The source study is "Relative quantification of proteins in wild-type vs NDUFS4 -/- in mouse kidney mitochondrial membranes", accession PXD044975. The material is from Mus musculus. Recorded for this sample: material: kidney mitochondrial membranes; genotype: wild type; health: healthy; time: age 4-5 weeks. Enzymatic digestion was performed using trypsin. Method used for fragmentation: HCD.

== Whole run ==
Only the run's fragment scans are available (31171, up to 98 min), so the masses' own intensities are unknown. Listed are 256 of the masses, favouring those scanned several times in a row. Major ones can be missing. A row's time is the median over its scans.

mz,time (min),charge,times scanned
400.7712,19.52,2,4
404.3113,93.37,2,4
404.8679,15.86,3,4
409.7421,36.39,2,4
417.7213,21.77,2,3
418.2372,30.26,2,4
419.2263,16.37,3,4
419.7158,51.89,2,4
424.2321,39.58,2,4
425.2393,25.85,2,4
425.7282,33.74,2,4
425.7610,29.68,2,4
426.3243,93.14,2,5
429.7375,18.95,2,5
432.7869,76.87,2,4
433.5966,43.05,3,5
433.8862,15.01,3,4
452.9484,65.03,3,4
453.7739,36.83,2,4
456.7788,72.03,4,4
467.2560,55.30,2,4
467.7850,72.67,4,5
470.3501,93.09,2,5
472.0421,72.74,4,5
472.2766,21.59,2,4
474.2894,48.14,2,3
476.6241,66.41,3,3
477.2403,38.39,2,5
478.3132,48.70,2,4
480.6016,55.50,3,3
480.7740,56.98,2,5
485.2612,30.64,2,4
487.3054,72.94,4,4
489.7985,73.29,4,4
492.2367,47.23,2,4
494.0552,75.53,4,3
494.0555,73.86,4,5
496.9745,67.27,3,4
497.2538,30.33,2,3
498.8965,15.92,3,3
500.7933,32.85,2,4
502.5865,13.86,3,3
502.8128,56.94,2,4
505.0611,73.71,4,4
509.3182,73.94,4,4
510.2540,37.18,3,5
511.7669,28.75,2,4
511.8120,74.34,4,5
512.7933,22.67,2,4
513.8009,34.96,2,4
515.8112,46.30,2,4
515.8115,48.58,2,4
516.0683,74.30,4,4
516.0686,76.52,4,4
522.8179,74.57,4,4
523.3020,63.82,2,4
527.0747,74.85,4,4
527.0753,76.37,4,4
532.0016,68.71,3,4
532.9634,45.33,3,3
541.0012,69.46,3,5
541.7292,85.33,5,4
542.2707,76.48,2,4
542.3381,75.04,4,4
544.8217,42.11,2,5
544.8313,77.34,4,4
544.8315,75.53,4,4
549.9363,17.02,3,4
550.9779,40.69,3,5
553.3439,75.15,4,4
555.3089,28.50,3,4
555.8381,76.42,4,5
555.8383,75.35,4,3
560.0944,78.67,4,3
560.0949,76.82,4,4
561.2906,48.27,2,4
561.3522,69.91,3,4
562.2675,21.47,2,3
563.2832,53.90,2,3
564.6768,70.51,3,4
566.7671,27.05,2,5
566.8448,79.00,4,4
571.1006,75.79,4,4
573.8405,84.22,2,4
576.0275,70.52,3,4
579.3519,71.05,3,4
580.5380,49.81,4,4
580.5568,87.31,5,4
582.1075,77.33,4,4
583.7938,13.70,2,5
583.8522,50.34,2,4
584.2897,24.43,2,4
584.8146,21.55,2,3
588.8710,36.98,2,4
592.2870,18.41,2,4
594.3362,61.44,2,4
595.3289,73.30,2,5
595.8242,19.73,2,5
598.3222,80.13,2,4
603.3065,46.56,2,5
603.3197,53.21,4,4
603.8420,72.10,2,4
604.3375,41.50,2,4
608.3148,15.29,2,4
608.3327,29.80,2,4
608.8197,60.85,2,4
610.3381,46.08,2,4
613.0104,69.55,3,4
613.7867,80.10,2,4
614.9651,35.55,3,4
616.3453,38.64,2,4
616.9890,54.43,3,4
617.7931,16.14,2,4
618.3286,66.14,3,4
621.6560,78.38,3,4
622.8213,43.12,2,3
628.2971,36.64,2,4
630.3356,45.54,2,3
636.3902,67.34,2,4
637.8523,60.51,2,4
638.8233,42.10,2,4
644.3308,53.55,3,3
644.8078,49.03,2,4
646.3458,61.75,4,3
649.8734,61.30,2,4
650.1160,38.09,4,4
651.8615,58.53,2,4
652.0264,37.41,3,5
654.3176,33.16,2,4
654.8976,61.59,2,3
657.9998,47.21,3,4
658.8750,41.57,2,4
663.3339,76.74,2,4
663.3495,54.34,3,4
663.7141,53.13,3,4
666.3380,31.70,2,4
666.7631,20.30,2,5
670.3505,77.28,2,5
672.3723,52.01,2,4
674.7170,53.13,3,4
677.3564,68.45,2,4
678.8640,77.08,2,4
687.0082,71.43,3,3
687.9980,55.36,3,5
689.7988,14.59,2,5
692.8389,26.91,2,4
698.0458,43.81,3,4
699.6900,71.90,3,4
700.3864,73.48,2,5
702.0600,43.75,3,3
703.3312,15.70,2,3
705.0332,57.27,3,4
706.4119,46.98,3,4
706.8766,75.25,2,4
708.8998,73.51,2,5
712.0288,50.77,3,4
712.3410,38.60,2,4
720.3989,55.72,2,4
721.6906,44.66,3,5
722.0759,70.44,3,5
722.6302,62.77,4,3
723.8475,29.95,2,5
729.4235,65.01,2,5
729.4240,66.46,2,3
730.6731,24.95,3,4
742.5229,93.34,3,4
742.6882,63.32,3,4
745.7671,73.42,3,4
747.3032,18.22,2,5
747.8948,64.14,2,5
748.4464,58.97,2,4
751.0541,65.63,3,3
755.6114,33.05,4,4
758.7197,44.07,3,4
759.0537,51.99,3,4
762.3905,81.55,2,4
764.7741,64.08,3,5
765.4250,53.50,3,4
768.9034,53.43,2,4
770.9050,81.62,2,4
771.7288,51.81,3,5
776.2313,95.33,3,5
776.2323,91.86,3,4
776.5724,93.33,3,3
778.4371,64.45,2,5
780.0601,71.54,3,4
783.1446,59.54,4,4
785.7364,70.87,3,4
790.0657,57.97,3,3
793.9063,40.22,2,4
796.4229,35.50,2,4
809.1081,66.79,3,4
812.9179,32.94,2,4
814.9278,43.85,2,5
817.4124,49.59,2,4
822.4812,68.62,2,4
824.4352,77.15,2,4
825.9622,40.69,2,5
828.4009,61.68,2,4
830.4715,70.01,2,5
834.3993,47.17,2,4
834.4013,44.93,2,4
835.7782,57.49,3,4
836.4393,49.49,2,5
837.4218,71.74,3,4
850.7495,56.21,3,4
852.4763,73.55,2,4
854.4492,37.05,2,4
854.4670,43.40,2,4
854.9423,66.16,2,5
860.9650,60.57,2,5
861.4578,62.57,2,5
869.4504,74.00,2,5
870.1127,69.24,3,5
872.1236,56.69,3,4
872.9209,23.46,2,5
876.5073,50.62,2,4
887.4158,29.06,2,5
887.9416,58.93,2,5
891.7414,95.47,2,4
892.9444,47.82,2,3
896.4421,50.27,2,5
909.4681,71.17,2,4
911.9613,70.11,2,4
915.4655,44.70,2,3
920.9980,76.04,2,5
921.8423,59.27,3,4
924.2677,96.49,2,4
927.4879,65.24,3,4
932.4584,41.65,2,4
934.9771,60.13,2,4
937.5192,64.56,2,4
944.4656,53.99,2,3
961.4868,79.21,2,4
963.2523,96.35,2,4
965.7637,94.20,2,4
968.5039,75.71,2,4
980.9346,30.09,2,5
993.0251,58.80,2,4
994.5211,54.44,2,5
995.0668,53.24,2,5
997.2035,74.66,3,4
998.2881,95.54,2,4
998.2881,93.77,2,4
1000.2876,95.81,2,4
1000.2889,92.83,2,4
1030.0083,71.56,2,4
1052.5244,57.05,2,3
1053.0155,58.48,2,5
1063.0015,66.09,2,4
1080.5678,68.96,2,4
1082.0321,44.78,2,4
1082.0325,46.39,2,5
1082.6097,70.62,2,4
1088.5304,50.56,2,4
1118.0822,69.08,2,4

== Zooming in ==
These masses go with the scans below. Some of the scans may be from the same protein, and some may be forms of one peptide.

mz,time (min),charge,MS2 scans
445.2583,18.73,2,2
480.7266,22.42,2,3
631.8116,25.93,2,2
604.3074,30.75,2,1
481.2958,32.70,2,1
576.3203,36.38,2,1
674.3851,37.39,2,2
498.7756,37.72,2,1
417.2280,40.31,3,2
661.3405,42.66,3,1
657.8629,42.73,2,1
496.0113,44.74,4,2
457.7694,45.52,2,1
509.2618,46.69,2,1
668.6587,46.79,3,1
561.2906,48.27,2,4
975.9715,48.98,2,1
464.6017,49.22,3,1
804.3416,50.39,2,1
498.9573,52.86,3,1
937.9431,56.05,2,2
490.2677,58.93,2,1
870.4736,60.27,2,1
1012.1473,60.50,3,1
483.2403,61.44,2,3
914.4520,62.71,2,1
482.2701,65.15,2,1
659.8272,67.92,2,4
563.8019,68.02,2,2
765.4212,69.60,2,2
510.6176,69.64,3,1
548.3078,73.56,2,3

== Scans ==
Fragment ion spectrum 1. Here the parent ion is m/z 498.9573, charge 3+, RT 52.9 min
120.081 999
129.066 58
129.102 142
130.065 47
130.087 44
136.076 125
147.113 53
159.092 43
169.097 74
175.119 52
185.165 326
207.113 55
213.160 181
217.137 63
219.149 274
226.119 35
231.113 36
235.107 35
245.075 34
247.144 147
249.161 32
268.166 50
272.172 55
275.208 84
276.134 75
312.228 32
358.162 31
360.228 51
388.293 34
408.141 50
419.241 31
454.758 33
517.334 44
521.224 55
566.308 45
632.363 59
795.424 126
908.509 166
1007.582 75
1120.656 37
Interpreted peaks:
mz,ion
147.113,y(1)
275.208,y(2)
388.293,y(3)
517.334,y(4)
632.363,y(5)
795.424,y(6)
908.509,y(7)
454.758,y(7)++
1007.582,y(8)
1120.656,y(9)
129.066,b(2)
276.134,b(3)
129.102,y(1)-H2O
130.087,y(1)-NH3
185.165,internal VL-CO
213.160,internal VL
219.149,internal FV-CO
245.075,internal DE
247.144,internal FV
312.228,internal VLV
358.162,internal DEI
360.228,internal FVL
408.141,internal YDE
521.224,internal LYDE
120.081,F immonium
136.076,Y immonium
Plausible peptides: {"GAFVLVLYDEIKK": "high, 99%"}
Source protein: ADP/ATP translocase 2 (Slc25a5, P51881) (or a close relative)

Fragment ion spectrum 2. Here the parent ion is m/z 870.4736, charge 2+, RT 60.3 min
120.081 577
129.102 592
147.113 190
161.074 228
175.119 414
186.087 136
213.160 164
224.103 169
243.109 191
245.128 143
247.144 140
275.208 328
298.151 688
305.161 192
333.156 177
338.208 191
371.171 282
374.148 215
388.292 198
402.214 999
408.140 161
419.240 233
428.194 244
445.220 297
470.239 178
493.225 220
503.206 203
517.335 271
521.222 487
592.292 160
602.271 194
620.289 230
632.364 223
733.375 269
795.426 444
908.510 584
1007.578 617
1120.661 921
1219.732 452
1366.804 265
Compared with scan 1, the neutral mass is about 245.08 Da heavier. The peaks in common include scan 1's y(2), y(3), y(4), y(5), y(6), y(7), y(8) and y(9). Shifted by that mass: scan 1's b(2) to 374.148 (b(5) here), b(3) to 521.222 (b(6) here).
Interpreted peaks:
mz,ion
147.113,y(1)
275.208,y(2)
388.292,y(3)
517.335,y(4)
632.364,y(5)
795.426,y(6)
908.510,y(7)
1007.578,y(8)
1120.661,y(9)
1219.732,y(10)
1366.804,y(11)
374.148,b(5)
521.222,b(6)
620.289,b(7)
733.375,b(8)
129.102,y(1)-H2O
503.206,b(6)-H2O
602.271,b(7)-H2O
161.074,a(2)
493.225,a(6)
592.292,a(7)
186.087,internal GGA
213.160,internal VL
247.144,internal FV
333.156,internal GGAF
408.140,internal YDE
120.081,F immonium
Plausible peptides: {"GMGGAFVLVLYDEIKK": "high, 99%"}
Source protein: ADP/ATP translocase 2 (Slc25a5, P51881) (or a close relative)

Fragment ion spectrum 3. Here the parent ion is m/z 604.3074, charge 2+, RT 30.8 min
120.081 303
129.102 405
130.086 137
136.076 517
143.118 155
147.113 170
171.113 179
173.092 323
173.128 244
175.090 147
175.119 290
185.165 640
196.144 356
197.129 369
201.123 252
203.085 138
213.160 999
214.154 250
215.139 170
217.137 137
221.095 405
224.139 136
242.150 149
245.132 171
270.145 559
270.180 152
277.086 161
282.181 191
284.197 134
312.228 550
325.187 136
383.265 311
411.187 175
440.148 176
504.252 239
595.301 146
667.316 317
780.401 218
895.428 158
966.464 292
Interpreted peaks:
mz,ion
175.119,y(1)
504.252,y(5)
667.316,y(6)
780.401,y(7)
895.428,y(8)
966.464,y(9)
242.150,b(2)
224.139,b(2)-H2O
411.187,b(4)-NH3
214.154,a(2)
595.301,p-H2O++
136.076,Y immonium
Plausible peptides: {"QLADLYNASGR": "high, 99%"}
Source protein: Electrogenic aspartate/glutamate antiporter SLC25A12, mitochondrial (Slc25a12, Q8BH59)

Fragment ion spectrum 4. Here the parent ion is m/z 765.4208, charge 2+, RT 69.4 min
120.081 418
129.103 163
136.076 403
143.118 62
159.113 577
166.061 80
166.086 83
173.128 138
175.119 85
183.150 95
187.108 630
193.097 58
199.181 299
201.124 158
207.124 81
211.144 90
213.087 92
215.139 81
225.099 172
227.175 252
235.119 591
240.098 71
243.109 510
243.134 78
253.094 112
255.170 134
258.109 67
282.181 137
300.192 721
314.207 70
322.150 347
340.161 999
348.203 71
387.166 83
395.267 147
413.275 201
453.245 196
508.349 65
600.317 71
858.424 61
Interpreted peaks:
mz,ion
243.109,y(2)
340.161,y(3)
453.245,y(4)
600.317,y(5)
187.108,b(2)
300.192,b(3)
413.275,b(4)
225.099,y(2)-H2O
322.150,y(3)-H2O
282.181,b(3)-H2O
395.267,b(4)-H2O
508.349,b(5)-H2O
159.113,a(2)
183.150,internal LP-CO
199.181,internal LL-CO
207.124,internal PH-CO
211.144,internal LP
215.139,internal LE-CO
227.175,internal LL
235.119,internal PH
240.098,internal EQ-H2O
243.134,internal LE
258.109,internal EQ
348.203,internal LPH
120.081,F immonium
Plausible peptides: {"SVLLLEQFFLPHS": "high, 99%"}
Source protein: Peroxisomal sarcosine oxidase (Pipox, Q9D826)

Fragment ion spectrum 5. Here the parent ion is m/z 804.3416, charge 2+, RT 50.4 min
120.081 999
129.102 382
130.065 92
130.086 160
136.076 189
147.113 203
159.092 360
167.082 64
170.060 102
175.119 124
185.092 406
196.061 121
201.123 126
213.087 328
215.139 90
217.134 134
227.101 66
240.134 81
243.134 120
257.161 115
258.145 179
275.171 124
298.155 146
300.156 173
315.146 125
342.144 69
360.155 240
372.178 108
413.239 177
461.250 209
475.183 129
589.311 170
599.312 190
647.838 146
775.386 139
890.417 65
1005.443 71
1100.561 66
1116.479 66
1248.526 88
Interpreted peaks:
mz,ion
147.113,y(1)
275.171,y(2)
461.250,y(3)
589.311,y(5)
775.386,y(6)
890.417,y(7)
1005.443,y(8)
1248.526,y(10)
213.087,b(2)
360.155,b(3)
475.183,b(4)
129.102,y(1)-H2O
130.086,y(1)-NH3
257.161,y(2)-H2O
258.145,y(2)-NH3
1116.479,y(9)-NH3
342.144,b(3)-H2O
185.092,a(2)
315.146,internal WQ
120.081,F immonium
159.092,W immonium
Plausible peptides: {"DPFDQDDWGAWQK": "high, 99%"}
Source protein: Alpha-enolase (Eno1, P17182)

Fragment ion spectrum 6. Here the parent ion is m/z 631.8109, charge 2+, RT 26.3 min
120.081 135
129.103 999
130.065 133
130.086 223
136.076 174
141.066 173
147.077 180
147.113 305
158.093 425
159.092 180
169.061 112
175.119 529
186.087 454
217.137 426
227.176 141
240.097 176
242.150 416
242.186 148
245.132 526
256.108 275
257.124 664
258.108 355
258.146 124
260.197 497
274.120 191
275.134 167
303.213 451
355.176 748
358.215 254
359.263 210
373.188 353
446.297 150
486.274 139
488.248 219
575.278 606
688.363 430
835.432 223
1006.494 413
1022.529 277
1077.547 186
Interpreted peaks:
mz,ion
175.119,y(1)
488.248,y(4)
575.278,y(5)
688.363,y(6)
835.432,y(7)
1006.494,y(9)
186.087,b(2)
257.124,b(3)
169.061,b(2)-NH3
240.097,b(3)-NH3
158.093,a(2)
120.081,F immonium
Plausible peptides: {"NAAGNFISPSER": "high, 99%"}
Source protein: 2,4-dienoyl-CoA reductase [(3E)-enoyl-CoA-producing], mitochondrial (Decr1, Q9CQ62)

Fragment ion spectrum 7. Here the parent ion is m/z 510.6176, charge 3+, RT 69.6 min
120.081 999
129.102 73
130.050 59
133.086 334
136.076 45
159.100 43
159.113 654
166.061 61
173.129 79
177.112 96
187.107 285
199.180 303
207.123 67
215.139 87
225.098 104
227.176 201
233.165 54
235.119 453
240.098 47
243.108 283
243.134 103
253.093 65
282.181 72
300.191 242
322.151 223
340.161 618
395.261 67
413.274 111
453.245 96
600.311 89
The same neutral mass as scan 4, at another charge and at about the same time. Recurring here: scan 4's b(2), b(3), b(4), y(2), y(3), y(4) and y(5).
Interpreted peaks:
mz,ion
243.108,y(2)
340.161,y(3)
453.245,y(4)
600.311,y(5)
187.107,b(2)
300.191,b(3)
413.274,b(4)
225.098,y(2)-H2O
322.151,y(3)-H2O
282.181,b(3)-H2O
395.261,b(4)-H2O
159.113,a(2)
199.180,internal LL-CO
207.123,internal PH-CO
215.139,internal LE-CO
227.176,internal LL
235.119,internal PH
243.134,internal LE
120.081,F immonium
Plausible peptides: {"SVLLLEQFFLPHS": "high, 99%"}
Source protein: Peroxisomal sarcosine oxidase (Pipox, Q9D826)

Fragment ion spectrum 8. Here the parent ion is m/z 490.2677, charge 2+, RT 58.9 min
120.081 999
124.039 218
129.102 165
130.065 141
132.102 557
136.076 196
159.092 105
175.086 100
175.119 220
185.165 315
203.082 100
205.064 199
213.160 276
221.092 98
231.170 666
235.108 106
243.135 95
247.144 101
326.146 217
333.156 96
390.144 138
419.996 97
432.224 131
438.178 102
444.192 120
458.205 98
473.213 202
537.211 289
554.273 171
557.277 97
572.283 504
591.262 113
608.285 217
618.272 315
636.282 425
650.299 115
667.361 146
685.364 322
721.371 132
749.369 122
Interpreted peaks:
mz,ion
132.102,y(1)
231.170,y(2)
205.064,b(2)
390.144,b(5)
537.211,b(6)
636.282,b(7)
749.369,b(8)
213.160,y(2)-H2O
326.146,b(5)-CH4SO
473.213,b(6)-CH4SO
572.283,b(7)-CH4SO
618.272,b(7)-H2O
685.364,b(8)-CH4SO
608.285,a(7)
721.371,a(8)
247.144,internal FV
333.156,internal GGAF
120.081,F immonium
Plausible peptides: {"GM[Oxidation]GGAFVLVL": "high, 99%"}
Source protein: ADP/ATP translocase 2 (Slc25a5, P51881) (or a close relative)

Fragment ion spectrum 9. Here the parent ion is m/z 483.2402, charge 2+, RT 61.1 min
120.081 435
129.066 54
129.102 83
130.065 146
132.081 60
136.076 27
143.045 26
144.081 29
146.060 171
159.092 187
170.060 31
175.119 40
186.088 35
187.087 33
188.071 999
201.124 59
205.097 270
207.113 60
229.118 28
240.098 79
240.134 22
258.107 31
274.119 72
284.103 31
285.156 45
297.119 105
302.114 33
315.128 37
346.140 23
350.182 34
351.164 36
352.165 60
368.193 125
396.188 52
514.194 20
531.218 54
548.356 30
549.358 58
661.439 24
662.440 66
Interpreted peaks:
mz,ion
205.097,y(1)
352.165,y(2)
258.107,b(2)
315.128,b(3)
187.087,y(1)-H2O
240.098,b(2)-H2O
297.119,b(3)-H2O
396.188,b(4)-H2O
285.156,internal QGV
120.081,F immonium
159.092,W immonium
Plausible peptides: {"EQGVLSFW": "fairly high, 95%"}
Source protein: ADP/ATP translocase 2 (Slc25a5, P51881)

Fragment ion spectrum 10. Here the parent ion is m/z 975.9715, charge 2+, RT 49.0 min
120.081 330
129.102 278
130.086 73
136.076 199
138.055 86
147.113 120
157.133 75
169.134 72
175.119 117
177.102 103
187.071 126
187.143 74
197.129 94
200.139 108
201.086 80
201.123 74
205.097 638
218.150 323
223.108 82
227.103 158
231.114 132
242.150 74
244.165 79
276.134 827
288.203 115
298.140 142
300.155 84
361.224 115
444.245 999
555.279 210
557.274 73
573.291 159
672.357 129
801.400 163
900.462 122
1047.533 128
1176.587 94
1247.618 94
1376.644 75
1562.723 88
Interpreted peaks:
mz,ion
147.113,y(1)
218.150,y(2)
444.245,y(4)
573.291,y(5)
672.357,y(6)
801.400,y(7)
900.462,y(8)
1047.533,y(9)
1176.587,y(10)
1247.618,y(11)
1562.723,y(14)
205.097,b(2)
276.134,b(3)
129.102,y(1)-H2O
130.086,y(1)-NH3
200.139,y(2)-H2O
201.123,y(2)-NH3
555.279,y(5)-H2O
557.274,b(6)-H2O
177.102,a(2)
187.071,internal GE
201.086,internal EA
227.103,internal EP
242.150,internal GAL
298.140,internal PEA
300.155,internal LGE
120.081,F immonium
Plausible peptides: {"FGALGEEAEFVEVEPEAK": "high, 99%"}
Source protein: Sorting and assembly machinery component 50 homolog (Samm50, Q8BGH2)

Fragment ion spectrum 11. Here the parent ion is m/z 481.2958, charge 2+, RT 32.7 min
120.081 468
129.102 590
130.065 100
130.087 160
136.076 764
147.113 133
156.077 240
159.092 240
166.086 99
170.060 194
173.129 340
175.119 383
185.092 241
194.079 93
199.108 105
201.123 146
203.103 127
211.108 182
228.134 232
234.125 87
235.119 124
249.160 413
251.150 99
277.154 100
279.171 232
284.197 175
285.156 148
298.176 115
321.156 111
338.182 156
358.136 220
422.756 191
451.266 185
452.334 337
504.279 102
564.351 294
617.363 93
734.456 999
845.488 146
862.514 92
Interpreted peaks:
mz,ion
175.119,y(1)
338.182,y(2)
451.266,y(3)
564.351,y(4)
734.456,y(6)
862.514,y(7)
228.134,b(2)
285.156,b(3)
321.156,y(2)-NH3
845.488,y(7)-NH3
211.108,b(2)-NH3
284.197,internal GII
136.076,Y immonium
Plausible peptides: {"VQGIIIYR": "high, 99%"}
Source protein: ADP/ATP translocase 2 (Slc25a5, P51881) (or a close relative)

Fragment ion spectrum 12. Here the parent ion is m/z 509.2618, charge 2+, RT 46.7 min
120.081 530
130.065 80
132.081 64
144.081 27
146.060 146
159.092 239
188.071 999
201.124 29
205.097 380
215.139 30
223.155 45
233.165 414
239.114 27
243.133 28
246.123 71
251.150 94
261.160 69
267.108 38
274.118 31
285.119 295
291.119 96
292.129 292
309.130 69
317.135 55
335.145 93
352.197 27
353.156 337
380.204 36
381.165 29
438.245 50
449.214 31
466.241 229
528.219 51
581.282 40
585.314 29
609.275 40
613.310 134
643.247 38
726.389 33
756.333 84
Interpreted peaks:
mz,ion
205.097,y(1)
292.129,y(2)
353.156,b(3)
466.241,b(4)
613.310,b(5)
726.389,b(6)
274.118,y(2)-H2O
335.145,b(3)-H2O
449.214,b(4)-NH3
438.245,a(4)
585.314,a(5)
201.124,internal IS
223.155,internal HI-CO
233.165,internal IF-CO
239.114,internal TH
251.150,internal HI
261.160,internal IF
352.197,internal THI
120.081,F immonium
159.092,W immonium
Plausible peptides: {"NTHIFISW": "high, 99%"}
Source protein: ADP/ATP translocase 2 (Slc25a5, P51881)

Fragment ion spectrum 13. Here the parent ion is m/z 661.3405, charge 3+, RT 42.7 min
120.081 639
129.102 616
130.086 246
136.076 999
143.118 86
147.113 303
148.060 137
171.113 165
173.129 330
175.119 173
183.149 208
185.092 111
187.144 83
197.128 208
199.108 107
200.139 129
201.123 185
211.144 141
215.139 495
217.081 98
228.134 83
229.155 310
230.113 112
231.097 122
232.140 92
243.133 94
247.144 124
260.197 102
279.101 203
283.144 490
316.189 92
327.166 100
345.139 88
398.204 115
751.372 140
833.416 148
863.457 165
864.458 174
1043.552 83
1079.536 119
Interpreted peaks:
mz,ion
147.113,y(1)
129.102,y(1)-H2O
130.086,y(1)-NH3
283.144,a(2)
327.166,internal PTQ
398.204,internal PTQA
120.081,F immonium
136.076,Y immonium
Plausible peptides: {"YFPTQALN[Deamidated]FAFKDKYK": "very low, 25%", "something else": "medium, 75%"}
Source protein: ADP/ATP translocase 2 (Slc25a5, P51881) (or a close relative), if the peptide is right

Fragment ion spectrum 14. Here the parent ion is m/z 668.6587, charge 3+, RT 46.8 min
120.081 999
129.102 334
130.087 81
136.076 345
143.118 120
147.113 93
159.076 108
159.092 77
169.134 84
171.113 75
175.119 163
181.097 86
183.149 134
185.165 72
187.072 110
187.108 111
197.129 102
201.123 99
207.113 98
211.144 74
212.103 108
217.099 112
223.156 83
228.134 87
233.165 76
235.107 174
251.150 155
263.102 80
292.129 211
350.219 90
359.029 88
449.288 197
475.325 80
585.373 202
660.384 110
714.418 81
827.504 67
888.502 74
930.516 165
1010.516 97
Interpreted peaks:
mz,ion
147.113,y(1)
475.325,y(4)
1010.516,y(9)
263.102,b(2)
129.102,y(1)-H2O
130.087,y(1)-NH3
235.107,a(2)
292.129,a(3)
120.081,F immonium
Plausible peptides: {"FDGGEEVFLSGEFN[Deamidated]SLKK": "low, 55%", "something else": "low, 45%"}
Source protein: 2,4-dienoyl-CoA reductase [(3E)-enoyl-CoA-producing], mitochondrial (Decr1, Q9CQ62), if the peptide is right

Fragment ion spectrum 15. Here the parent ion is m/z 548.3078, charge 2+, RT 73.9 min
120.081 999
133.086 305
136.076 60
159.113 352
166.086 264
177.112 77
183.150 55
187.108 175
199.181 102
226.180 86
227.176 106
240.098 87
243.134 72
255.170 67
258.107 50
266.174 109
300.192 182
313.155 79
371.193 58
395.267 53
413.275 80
Relative to scan 4, this peptide measures about 434.23 Da lighter. Shared peaks include scan 4's b(2), b(3) and b(4). Shifted by that mass: that scan's y(5) to 166.086 (y(1) here).
Interpreted peaks:
mz,ion
166.086,y(1)
313.155,y(2)
187.108,b(2)
300.192,b(3)
413.275,b(4)
395.267,b(4)-H2O
159.113,a(2)
199.181,internal LL-CO
227.176,internal LL
240.098,internal EQ-H2O
243.134,internal LE
258.107,internal EQ
371.193,internal LEQ
120.081,F immonium
Plausible peptides: {"SVLLLEQFF": "high, 99%"}
Source protein: Peroxisomal sarcosine oxidase (Pipox, Q9D826)

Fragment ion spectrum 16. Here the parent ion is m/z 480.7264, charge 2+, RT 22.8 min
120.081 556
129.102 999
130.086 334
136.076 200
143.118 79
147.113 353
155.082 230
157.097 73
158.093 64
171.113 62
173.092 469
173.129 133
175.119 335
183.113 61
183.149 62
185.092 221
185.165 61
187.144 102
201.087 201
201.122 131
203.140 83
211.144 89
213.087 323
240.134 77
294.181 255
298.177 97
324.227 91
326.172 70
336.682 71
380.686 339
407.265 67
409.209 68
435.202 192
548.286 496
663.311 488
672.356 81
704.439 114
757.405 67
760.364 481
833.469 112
Interpreted peaks:
mz,ion
175.119,y(1)
435.202,y(3)
548.286,y(4)
663.311,y(5)
760.364,y(6)
380.686,y(6)++
201.087,b(2)
158.093,y(1)-NH3
173.092,a(2)
326.172,internal PDI
Plausible peptides: {"AEPDIMER": "high, 99%"}
Source protein: Peroxisomal sarcosine oxidase (Pipox, Q9D826)

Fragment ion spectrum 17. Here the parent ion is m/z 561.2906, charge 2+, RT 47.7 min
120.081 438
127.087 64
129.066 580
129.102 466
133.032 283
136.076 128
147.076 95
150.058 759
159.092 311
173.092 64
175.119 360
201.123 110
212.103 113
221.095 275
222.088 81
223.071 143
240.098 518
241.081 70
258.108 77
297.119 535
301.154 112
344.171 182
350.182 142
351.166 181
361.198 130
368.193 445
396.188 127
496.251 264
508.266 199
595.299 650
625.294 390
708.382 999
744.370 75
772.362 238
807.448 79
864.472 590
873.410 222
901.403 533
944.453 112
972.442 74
Relative to scan 9, this peptide measures about 156.10 Da heavier. Recurring here: scan 9's b(2). Moved by the same mass: scan 9's y(1) to 361.198 (y(2) here), y(2) to 508.266 (y(3) here).
Interpreted peaks:
mz,ion
175.119,y(1)
361.198,y(2)
508.266,y(3)
595.299,y(4)
708.382,y(5)
807.448,y(6)
864.472,y(7)
258.108,b(2)
344.171,y(2)-NH3
240.098,b(2)-H2O
241.081,b(2)-NH3
297.119,b(3)-H2O
396.188,b(4)-H2O
201.123,internal LS
120.081,F immonium
159.092,W immonium
Plausible peptides: {"EQGVLSFWR": "high, 99%"}
Source protein: ADP/ATP translocase 2 (Slc25a5, P51881)

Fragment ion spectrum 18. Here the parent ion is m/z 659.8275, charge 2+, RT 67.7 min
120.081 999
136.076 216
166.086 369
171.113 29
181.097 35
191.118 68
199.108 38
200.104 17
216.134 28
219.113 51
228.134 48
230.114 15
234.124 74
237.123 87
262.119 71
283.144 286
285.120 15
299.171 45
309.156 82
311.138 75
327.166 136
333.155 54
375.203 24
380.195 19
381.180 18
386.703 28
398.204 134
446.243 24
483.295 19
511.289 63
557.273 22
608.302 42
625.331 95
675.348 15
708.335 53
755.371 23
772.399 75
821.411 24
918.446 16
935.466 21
Interpreted peaks:
mz,ion
166.086,y(1)
237.123,y(2)
311.138,b(2)
708.335,b(6)
935.466,b(8)
219.113,y(2)-H2O
283.144,a(2)
380.195,a(3)
171.113,internal PT-CO
181.097,internal PT-H2O
199.108,internal PT
200.104,internal QA
228.134,internal LN
230.114,internal TQ
234.124,internal NF-CO
262.119,internal NF
299.171,internal ALN
309.156,internal PTQ-H2O
327.166,internal PTQ
333.155,internal NFA
375.203,internal LNF
398.204,internal PTQA
446.243,internal ALNF
511.289,internal PTQAL
625.331,internal PTQALN
120.081,F immonium
136.076,Y immonium
Plausible peptides: {"YFPTQALNFAF": "high, 99%"}
Source protein: ADP/ATP translocase 2 (Slc25a5, P51881) (or a close relative)

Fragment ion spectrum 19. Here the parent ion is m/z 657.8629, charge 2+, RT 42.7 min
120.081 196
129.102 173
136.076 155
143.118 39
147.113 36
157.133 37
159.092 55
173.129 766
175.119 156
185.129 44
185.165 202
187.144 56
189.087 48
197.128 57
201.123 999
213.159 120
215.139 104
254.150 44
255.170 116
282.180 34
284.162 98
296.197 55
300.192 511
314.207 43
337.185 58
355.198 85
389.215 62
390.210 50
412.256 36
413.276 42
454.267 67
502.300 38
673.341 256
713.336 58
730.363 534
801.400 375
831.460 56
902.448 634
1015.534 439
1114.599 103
Interpreted peaks:
mz,ion
175.119,y(1)
390.210,y(3)
673.341,y(5)
730.363,y(6)
801.400,y(7)
902.448,y(8)
1015.534,y(9)
1114.599,y(10)
201.123,b(2)
300.192,b(3)
413.276,b(4)
713.336,y(6)-NH3
282.180,b(3)-H2O
173.129,a(2)
185.165,internal LV-CO
187.144,internal IT-CO
197.128,internal IT-H2O
213.159,internal LV
215.139,internal IT
296.197,internal VIT-H2O
314.207,internal VIT
159.092,W immonium
Plausible peptides: {"SLVITAGPWTNR": "high, 99%"}
Source protein: Peroxisomal sarcosine oxidase (Pipox, Q9D826)

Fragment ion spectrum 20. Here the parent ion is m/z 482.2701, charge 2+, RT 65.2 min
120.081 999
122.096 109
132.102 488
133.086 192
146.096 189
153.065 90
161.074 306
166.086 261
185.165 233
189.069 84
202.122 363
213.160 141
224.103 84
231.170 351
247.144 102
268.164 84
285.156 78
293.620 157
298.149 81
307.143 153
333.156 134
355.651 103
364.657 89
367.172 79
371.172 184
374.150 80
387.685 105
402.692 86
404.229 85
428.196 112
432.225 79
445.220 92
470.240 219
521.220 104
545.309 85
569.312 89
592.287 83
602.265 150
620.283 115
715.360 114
Relative to scan 8, the neutral mass is about 16.00 Da lighter. Recurring here: scan 8's y(1) and y(2). Shifted by that mass: scan 8's b(2) to 189.069, b(5) to 374.150, b(6) to 521.220, b(7) to 620.283.
Interpreted peaks:
mz,ion
132.102,y(1)
231.170,y(2)
189.069,b(2)
374.150,b(5)
521.220,b(6)
620.283,b(7)
213.160,y(2)-H2O
602.265,b(7)-H2O
715.360,b(8)-H2O
161.074,a(2)
592.287,a(7)
247.144,internal FV
333.156,internal GGAF
120.081,F immonium
Plausible peptides: {"GMGGAFVLVL": "high, 99%"}
Source protein: ADP/ATP translocase 2 (Slc25a5, P51881) (or a close relative)

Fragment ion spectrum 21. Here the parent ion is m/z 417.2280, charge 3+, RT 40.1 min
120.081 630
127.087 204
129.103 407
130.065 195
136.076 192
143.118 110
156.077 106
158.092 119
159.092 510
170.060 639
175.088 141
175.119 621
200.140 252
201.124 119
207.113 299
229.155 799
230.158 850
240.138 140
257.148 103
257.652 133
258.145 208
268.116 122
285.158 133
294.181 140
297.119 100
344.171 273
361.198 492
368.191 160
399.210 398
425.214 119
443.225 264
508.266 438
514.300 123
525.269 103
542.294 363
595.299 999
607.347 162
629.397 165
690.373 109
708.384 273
Compared with scan 17, this peptide measures about 128.10 Da heavier. Shared peaks include scan 17's y(1), y(2), y(3), y(4) and y(5).
Interpreted peaks:
mz,ion
175.119,y(1)
361.198,y(2)
508.266,y(3)
595.299,y(4)
708.384,y(5)
258.145,b(2)
443.225,b(4)
542.294,b(5)
158.092,y(1)-NH3
344.171,y(2)-NH3
690.373,y(5)-H2O
368.191,b(3)-H2O
425.214,b(4)-H2O
525.269,b(5)-NH3
514.300,a(5)
201.124,internal LS
285.158,internal QGV
120.081,F immonium
159.092,W immonium
Plausible peptides: {"KEQGVLSFWR": "high, 99%"}
Source protein: ADP/ATP translocase 2 (Slc25a5, P51881)

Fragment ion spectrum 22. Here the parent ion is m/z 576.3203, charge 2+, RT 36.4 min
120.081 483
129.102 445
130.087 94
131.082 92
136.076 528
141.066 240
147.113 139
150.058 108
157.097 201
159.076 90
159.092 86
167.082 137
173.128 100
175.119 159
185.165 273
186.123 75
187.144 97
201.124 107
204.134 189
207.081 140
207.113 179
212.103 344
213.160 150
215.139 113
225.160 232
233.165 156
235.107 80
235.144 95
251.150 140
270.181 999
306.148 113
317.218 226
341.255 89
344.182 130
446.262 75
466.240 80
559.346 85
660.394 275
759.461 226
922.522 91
Interpreted peaks:
mz,ion
147.113,y(1)
204.134,y(2)
317.218,y(3)
446.262,y(4)
559.346,y(5)
660.394,y(6)
759.461,y(7)
922.522,y(8)
159.076,b(2)
129.102,y(1)-H2O
130.087,y(1)-NH3
186.123,y(2)-H2O
141.066,b(2)-H2O
212.103,b(3)-H2O
131.082,a(2)
344.182,internal TLE
136.076,Y immonium
Plausible peptides: {"GTAYVTLEIGK": "high, 99%"}
Source protein: 2,4-dienoyl-CoA reductase [(3E)-enoyl-CoA-producing], mitochondrial (Decr1, Q9CQ62)

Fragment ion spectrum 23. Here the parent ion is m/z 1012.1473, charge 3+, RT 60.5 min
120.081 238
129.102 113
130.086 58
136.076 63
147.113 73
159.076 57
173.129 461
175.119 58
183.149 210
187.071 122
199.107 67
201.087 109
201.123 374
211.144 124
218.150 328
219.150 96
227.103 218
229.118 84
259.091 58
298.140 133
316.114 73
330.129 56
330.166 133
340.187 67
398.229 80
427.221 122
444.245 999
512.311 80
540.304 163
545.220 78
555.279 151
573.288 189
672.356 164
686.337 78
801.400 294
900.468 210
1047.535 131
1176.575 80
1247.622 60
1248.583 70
Relative to scan 10, this peptide measures about 1083.49 Da heavier. Shared peaks include scan 10's y(4), y(5), y(6), y(7), y(8), y(9), y(10) and y(11).
Interpreted peaks:
mz,ion
147.113,y(1)
218.150,y(2)
444.245,y(4)
573.288,y(5)
672.356,y(6)
801.400,y(7)
900.468,y(8)
1047.535,y(9)
1176.575,y(10)
1247.622,y(11)
201.123,b(2)
330.166,b(3)
427.221,b(4)
540.304,b(5)
129.102,y(1)-H2O
130.086,y(1)-NH3
555.279,y(5)-H2O
173.129,a(2)
512.311,a(5)
159.076,internal GT
183.149,internal PL-CO
187.071,internal GE
199.107,internal EP-CO
201.087,internal EA
211.144,internal PL
227.103,internal EP
229.118,internal VE
259.091,internal EE
298.140,internal PEA
316.114,internal GEE
330.129,internal EEA
340.187,internal LEP
545.220,internal PSSGTD
120.081,F immonium
Plausible peptides: {"SLEPLPSSGTDFGALGEEAEFVEVEPEAK": "high, 99%"}
Source protein: Sorting and assembly machinery component 50 homolog (Samm50, Q8BGH2)

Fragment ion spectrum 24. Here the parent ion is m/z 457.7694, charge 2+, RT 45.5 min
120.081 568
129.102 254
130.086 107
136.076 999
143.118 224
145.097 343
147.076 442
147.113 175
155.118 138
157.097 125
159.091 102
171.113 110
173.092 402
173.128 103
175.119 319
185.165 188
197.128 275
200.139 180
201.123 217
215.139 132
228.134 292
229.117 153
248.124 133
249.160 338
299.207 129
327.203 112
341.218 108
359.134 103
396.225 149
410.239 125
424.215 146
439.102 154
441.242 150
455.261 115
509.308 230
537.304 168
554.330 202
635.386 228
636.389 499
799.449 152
Interpreted peaks:
mz,ion
147.076,y(2)
248.124,y(3)
157.097,b(2)
327.203,b(4)
441.242,b(5)
554.330,b(6)
424.215,b(5)-NH3
537.304,b(6)-NH3
129.102,a(2)
299.207,a(4)
Plausible peptides: {"VGGINLLTAG": "high, 99%"}
Source protein: Electrogenic aspartate/glutamate antiporter SLC25A12, mitochondrial (Slc25a12, Q8BH59)

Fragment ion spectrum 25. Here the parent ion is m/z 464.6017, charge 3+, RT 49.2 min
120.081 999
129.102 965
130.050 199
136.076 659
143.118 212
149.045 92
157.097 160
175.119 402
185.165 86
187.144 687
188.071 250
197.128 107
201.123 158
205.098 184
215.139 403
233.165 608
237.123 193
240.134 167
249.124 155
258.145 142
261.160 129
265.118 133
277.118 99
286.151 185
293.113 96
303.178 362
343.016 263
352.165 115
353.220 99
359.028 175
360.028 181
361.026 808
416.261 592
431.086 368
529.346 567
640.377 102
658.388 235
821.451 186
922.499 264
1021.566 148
Interpreted peaks:
mz,ion
175.119,y(1)
303.178,y(2)
416.261,y(3)
529.346,y(4)
658.388,y(5)
821.451,y(6)
922.499,y(7)
1021.566,y(8)
157.097,b(2)
258.145,b(3)
286.151,y(2)-NH3
640.377,y(5)-H2O
240.134,b(3)-H2O
353.220,b(4)-H2O
129.102,a(2)
187.144,internal TL-CO
197.128,internal TL-H2O
201.123,internal VT
215.139,internal TL
237.123,internal TY-CO
265.118,internal TY
293.113,internal YE
136.076,Y immonium
Plausible peptides: {"GVTLVTYELLQR": "high, 99%"}
Source protein: Electrogenic aspartate/glutamate antiporter SLC25A12, mitochondrial (Slc25a12, Q8BH59)

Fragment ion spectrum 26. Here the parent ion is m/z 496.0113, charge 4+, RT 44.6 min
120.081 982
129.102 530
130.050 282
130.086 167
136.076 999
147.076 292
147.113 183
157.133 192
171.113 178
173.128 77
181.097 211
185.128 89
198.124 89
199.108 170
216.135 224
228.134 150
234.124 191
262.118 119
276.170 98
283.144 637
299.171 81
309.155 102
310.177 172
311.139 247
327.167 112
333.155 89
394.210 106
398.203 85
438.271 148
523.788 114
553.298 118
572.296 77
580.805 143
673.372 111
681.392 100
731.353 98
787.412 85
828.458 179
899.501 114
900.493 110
Compared with scan 18, this peptide measures about 662.38 Da heavier. Shared peaks include that scan's b(2). Shifted by that mass: scan 18's y(1) to 828.458 (y(6) here), y(2) to 899.501 (y(7) here).
Interpreted peaks:
mz,ion
147.113,y(1)
310.177,y(2)
438.271,y(3)
553.298,y(4)
681.392,y(5)
828.458,y(6)
899.501,y(7)
523.788,y(8)++
580.805,y(9)++
311.139,b(2)
129.102,y(1)-H2O
130.086,y(1)-NH3
147.076,y(2)-NH3++
572.296,y(9)-NH3++
283.144,a(2)
157.133,internal AL-CO
171.113,internal PT-CO
181.097,internal PT-H2O
185.128,internal AL
199.108,internal PT
228.134,internal LN
234.124,internal NF-CO
262.118,internal NF
276.170,internal FK
299.171,internal ALN
309.155,internal PTQ-H2O
327.167,internal PTQ
333.155,internal NFA
398.203,internal PTQA
120.081,F immonium
136.076,Y immonium
Plausible peptides: {"YFPTQALNFAFKDKYK": "high, 99%"}
Source protein: ADP/ATP translocase 2 (Slc25a5, P51881) (or a close relative)

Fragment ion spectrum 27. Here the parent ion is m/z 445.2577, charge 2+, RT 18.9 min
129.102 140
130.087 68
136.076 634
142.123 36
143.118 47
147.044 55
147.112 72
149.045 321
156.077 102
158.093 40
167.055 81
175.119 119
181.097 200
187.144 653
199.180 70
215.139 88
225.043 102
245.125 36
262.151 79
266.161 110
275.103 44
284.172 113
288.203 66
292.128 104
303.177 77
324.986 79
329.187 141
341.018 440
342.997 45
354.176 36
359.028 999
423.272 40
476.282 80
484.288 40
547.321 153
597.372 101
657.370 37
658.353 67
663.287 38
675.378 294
Interpreted peaks:
mz,ion
175.119,y(1)
262.151,y(2)
476.282,y(4)
547.321,y(5)
675.378,y(6)
215.139,b(2)
158.093,y(1)-NH3
245.125,y(2)-NH3
657.370,y(6)-H2O
658.353,y(6)-NH3
329.187,y(6)-H2O++
187.144,a(2)
Plausible peptides: {"TIQATLSR": "high, 99%"}
Source protein: Peroxisomal sarcosine oxidase (Pipox, Q9D826)

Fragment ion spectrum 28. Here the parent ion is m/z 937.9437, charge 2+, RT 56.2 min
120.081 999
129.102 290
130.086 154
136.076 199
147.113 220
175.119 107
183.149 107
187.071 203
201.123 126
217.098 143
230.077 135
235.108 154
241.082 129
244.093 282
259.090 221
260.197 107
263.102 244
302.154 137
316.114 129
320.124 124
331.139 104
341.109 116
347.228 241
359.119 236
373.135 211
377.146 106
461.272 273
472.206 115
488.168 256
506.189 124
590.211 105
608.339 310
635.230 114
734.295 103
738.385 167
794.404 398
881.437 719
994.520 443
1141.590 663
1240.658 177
Interpreted peaks:
mz,ion
147.113,y(1)
260.197,y(2)
347.228,y(3)
461.272,y(4)
608.339,y(5)
794.404,y(7)
881.437,y(8)
994.520,y(9)
1141.590,y(10)
1240.658,y(11)
263.102,b(2)
320.124,b(3)
377.146,b(4)
506.189,b(5)
635.230,b(6)
734.295,b(7)
129.102,y(1)-H2O
130.086,y(1)-NH3
235.108,a(2)
187.071,internal GE
201.123,internal LS
230.077,internal DGG
241.082,internal EE-H2O
244.093,internal GGE
259.090,internal EE
316.114,internal GEE
359.119,internal DGGE
373.135,internal GGEE
120.081,F immonium
Plausible peptides: {"FDGGEEVFLSGEFNSLK": "high, 99%"}
Source protein: 2,4-dienoyl-CoA reductase [(3E)-enoyl-CoA-producing], mitochondrial (Decr1, Q9CQ62)

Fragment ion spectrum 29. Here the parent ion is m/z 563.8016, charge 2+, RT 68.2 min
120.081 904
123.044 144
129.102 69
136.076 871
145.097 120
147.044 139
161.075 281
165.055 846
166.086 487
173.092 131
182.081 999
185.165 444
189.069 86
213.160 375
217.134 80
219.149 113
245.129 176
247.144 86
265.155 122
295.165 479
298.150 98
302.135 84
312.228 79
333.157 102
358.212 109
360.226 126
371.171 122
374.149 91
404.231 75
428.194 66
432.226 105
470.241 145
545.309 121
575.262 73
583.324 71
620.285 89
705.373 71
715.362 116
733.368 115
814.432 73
Against scan 20, this peptide measures about 163.06 Da heavier. The peaks in common include that scan's b(2), b(5) and b(7). Moved by the same mass: scan 20's y(1) to 295.165 (y(2) here).
Interpreted peaks:
mz,ion
182.081,y(1)
295.165,y(2)
189.069,b(2)
374.149,b(5)
620.285,b(7)
733.368,b(8)
715.362,b(8)-H2O
814.432,b(9)-H2O
161.075,a(2)
705.373,a(8)
185.165,internal VL-CO
213.160,internal VL
219.149,internal FV-CO
247.144,internal FV
312.228,internal VLV
333.157,internal GGAF
360.226,internal FVL
120.081,F immonium
136.076,Y immonium
Plausible peptides: {"GMGGAFVLVLY": "high, 99%"}
Source protein: ADP/ATP translocase 2 (Slc25a5, P51881) (or a close relative)

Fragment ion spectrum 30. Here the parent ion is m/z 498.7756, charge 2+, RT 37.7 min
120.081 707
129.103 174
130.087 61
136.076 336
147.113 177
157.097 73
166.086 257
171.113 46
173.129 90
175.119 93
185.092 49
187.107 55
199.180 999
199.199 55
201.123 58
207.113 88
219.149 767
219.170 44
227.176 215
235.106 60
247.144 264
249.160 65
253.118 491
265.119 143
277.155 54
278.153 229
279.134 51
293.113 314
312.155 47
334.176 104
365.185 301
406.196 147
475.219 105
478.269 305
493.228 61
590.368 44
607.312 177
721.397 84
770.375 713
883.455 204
Interpreted peaks:
mz,ion
147.113,y(1)
278.153,y(2)
365.185,y(3)
478.269,y(4)
607.312,y(5)
770.375,y(6)
883.455,y(7)
227.176,b(2)
129.103,y(1)-H2O
130.087,y(1)-NH3
199.180,a(2)
173.129,internal LS-CO
201.123,internal LS
249.160,internal LY-CO
265.119,internal YE-CO
277.155,internal LY
293.113,internal YE
406.196,internal LYE
493.228,internal YELS
136.076,Y immonium
Plausible peptides: {"ILYELSMK": "high, 99%"}
Source protein: Peroxisomal sarcosine oxidase (Pipox, Q9D826)

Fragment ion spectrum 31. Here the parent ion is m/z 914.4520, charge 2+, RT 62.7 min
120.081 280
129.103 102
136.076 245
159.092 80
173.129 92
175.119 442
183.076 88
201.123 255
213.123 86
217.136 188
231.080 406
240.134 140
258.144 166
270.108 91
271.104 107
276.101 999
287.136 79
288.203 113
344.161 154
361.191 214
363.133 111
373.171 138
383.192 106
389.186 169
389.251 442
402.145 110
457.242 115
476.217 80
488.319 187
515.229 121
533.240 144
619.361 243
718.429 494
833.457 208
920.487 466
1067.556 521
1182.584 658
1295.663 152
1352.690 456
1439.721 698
Interpreted peaks:
mz,ion
175.119,y(1)
288.203,y(2)
389.251,y(3)
488.319,y(4)
619.361,y(5)
718.429,y(6)
833.457,y(7)
920.487,y(8)
1067.556,y(9)
1182.584,y(10)
1295.663,y(11)
1352.690,y(12)
1439.721,y(13)
276.101,b(3)
389.186,b(4)
476.217,b(5)
533.240,b(6)
515.229,b(6)-H2O
361.191,a(4)
173.129,internal IS-CO
201.123,internal IS
240.134,internal ISG-H2O
258.144,internal ISG
373.171,internal SGLD
120.081,F immonium
Plausible peptides: {"SGMISGLDFSDVMVTIR": "high, 99%"}
Source protein: Electrogenic aspartate/glutamate antiporter SLC25A12, mitochondrial (Slc25a12, Q8BH59)

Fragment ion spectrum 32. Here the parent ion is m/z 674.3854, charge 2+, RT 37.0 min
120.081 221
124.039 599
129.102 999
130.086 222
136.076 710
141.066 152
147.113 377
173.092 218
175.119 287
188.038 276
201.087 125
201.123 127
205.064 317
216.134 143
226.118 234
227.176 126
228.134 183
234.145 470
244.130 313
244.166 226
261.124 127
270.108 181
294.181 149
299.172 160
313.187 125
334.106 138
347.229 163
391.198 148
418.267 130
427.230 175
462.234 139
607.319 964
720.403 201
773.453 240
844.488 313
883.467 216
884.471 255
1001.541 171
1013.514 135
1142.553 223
Interpreted peaks:
mz,ion
147.113,y(1)
234.145,y(2)
347.229,y(3)
418.267,y(4)
773.453,y(9)
844.488,y(10)
244.130,b(2)
391.198,b(3)
1001.541,b(11)
129.102,y(1)-H2O
130.086,y(1)-NH3
226.118,b(2)-H2O
216.134,a(2)
228.134,internal GVA
299.172,internal LAGG
313.187,internal VAAA
120.081,F immonium
Plausible peptides: {"KDFLAGGVAAAISK": "high, 99%"}
Source protein: ADP/ATP translocase 2 (Slc25a5, P51881)

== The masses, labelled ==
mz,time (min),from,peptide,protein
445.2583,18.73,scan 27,TIQATLSR,Pipox
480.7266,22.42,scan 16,AEPDIMER,Pipox
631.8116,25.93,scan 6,NAAGNFISPSER,Decr1
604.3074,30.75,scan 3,QLADLYNASGR,Slc25a12
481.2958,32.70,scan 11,VQGIIIYR,Slc25a5 (or a close relative)
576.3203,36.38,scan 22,GTAYVTLEIGK,Decr1
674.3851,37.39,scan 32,KDFLAGGVAAAISK,Slc25a5
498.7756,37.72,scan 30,ILYELSMK,Pipox
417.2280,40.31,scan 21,KEQGVLSFWR,Slc25a5
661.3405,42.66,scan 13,YFPTQALN[Deamidated]FAFKDKYK (only a guess),"Slc25a5 (or a close relative), if the peptide is right"
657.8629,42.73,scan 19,SLVITAGPWTNR,Pipox
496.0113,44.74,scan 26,YFPTQALNFAFKDKYK,Slc25a5 (or a close relative)
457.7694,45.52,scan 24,VGGINLLTAG,Slc25a12
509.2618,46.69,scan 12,NTHIFISW,Slc25a5
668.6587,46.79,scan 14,FDGGEEVFLSGEFN[Deamidated]SLKK (uncertain),"Decr1, if the peptide is right"
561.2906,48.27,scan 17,EQGVLSFWR,Slc25a5
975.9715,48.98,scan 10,FGALGEEAEFVEVEPEAK,Samm50
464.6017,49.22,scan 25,GVTLVTYELLQR,Slc25a12
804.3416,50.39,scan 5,DPFDQDDWGAWQK,Eno1
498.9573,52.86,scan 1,GAFVLVLYDEIKK,Slc25a5 (or a close relative)
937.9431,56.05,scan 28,FDGGEEVFLSGEFNSLK,Decr1
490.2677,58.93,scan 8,GM[Oxidation]GGAFVLVL,Slc25a5 (or a close relative)
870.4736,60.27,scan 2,GMGGAFVLVLYDEIKK,Slc25a5 (or a close relative)
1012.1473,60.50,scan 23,SLEPLPSSGTDFGALGEEAEFVEVEPEAK,Samm50
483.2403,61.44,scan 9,EQGVLSFW,Slc25a5
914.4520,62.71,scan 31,SGMISGLDFSDVMVTIR,Slc25a12
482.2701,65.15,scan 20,GMGGAFVLVL,Slc25a5 (or a close relative)
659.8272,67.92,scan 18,YFPTQALNFAF,Slc25a5 (or a close relative)
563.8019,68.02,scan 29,GMGGAFVLVLY,Slc25a5 (or a close relative)
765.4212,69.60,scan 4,SVLLLEQFFLPHS,Pipox
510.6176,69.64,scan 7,SVLLLEQFFLPHS,Pipox
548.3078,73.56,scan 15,SVLLLEQFF,Pipox

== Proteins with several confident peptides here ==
- Scans 1, 2, 8, 9, 11, 12, 17, 18, 20, 21, 26, 29 and 32: 12 peptides of ADP/ATP translocase 2 (Slc25a5, P51881). These scans cover residues 10-23, 63-72, 81-96, 181-188, 207-214 and 281-296 of its 298 residues. 7 of the peptides could also come from a close relative. Scan 13 may belong here too.
- Scans 3, 24, 25 and 31: 4 peptides of Electrogenic aspartate/glutamate antiporter SLC25A12, mitochondrial (Slc25a12, Q8BH59). These scans cover residues 174-190, 273-283, 516-525 and 592-603 of its 677 residues.
- Scans 4, 7, 15, 16, 19, 27 and 30: 6 peptides of Peroxisomal sarcosine oxidase (Pipox, Q9D826). These scans cover residues 32-44, 105-112, 197-208, 311-318 and 360-367 of its 390 residues.
- Scans 6, 22 and 28: 3 peptides of 2,4-dienoyl-CoA reductase [(3E)-enoyl-CoA-producing], mitochondrial (Decr1, Q9CQ62). These scans cover residues 144-155, 171-181 and 299-315 of its 335 residues. Scan 14 may belong here too.
- Scans 10 and 23: 2 peptides of Sorting and assembly machinery component 50 homolog (Samm50, Q8BGH2). These scans cover residues 8-36 of its 469 residues.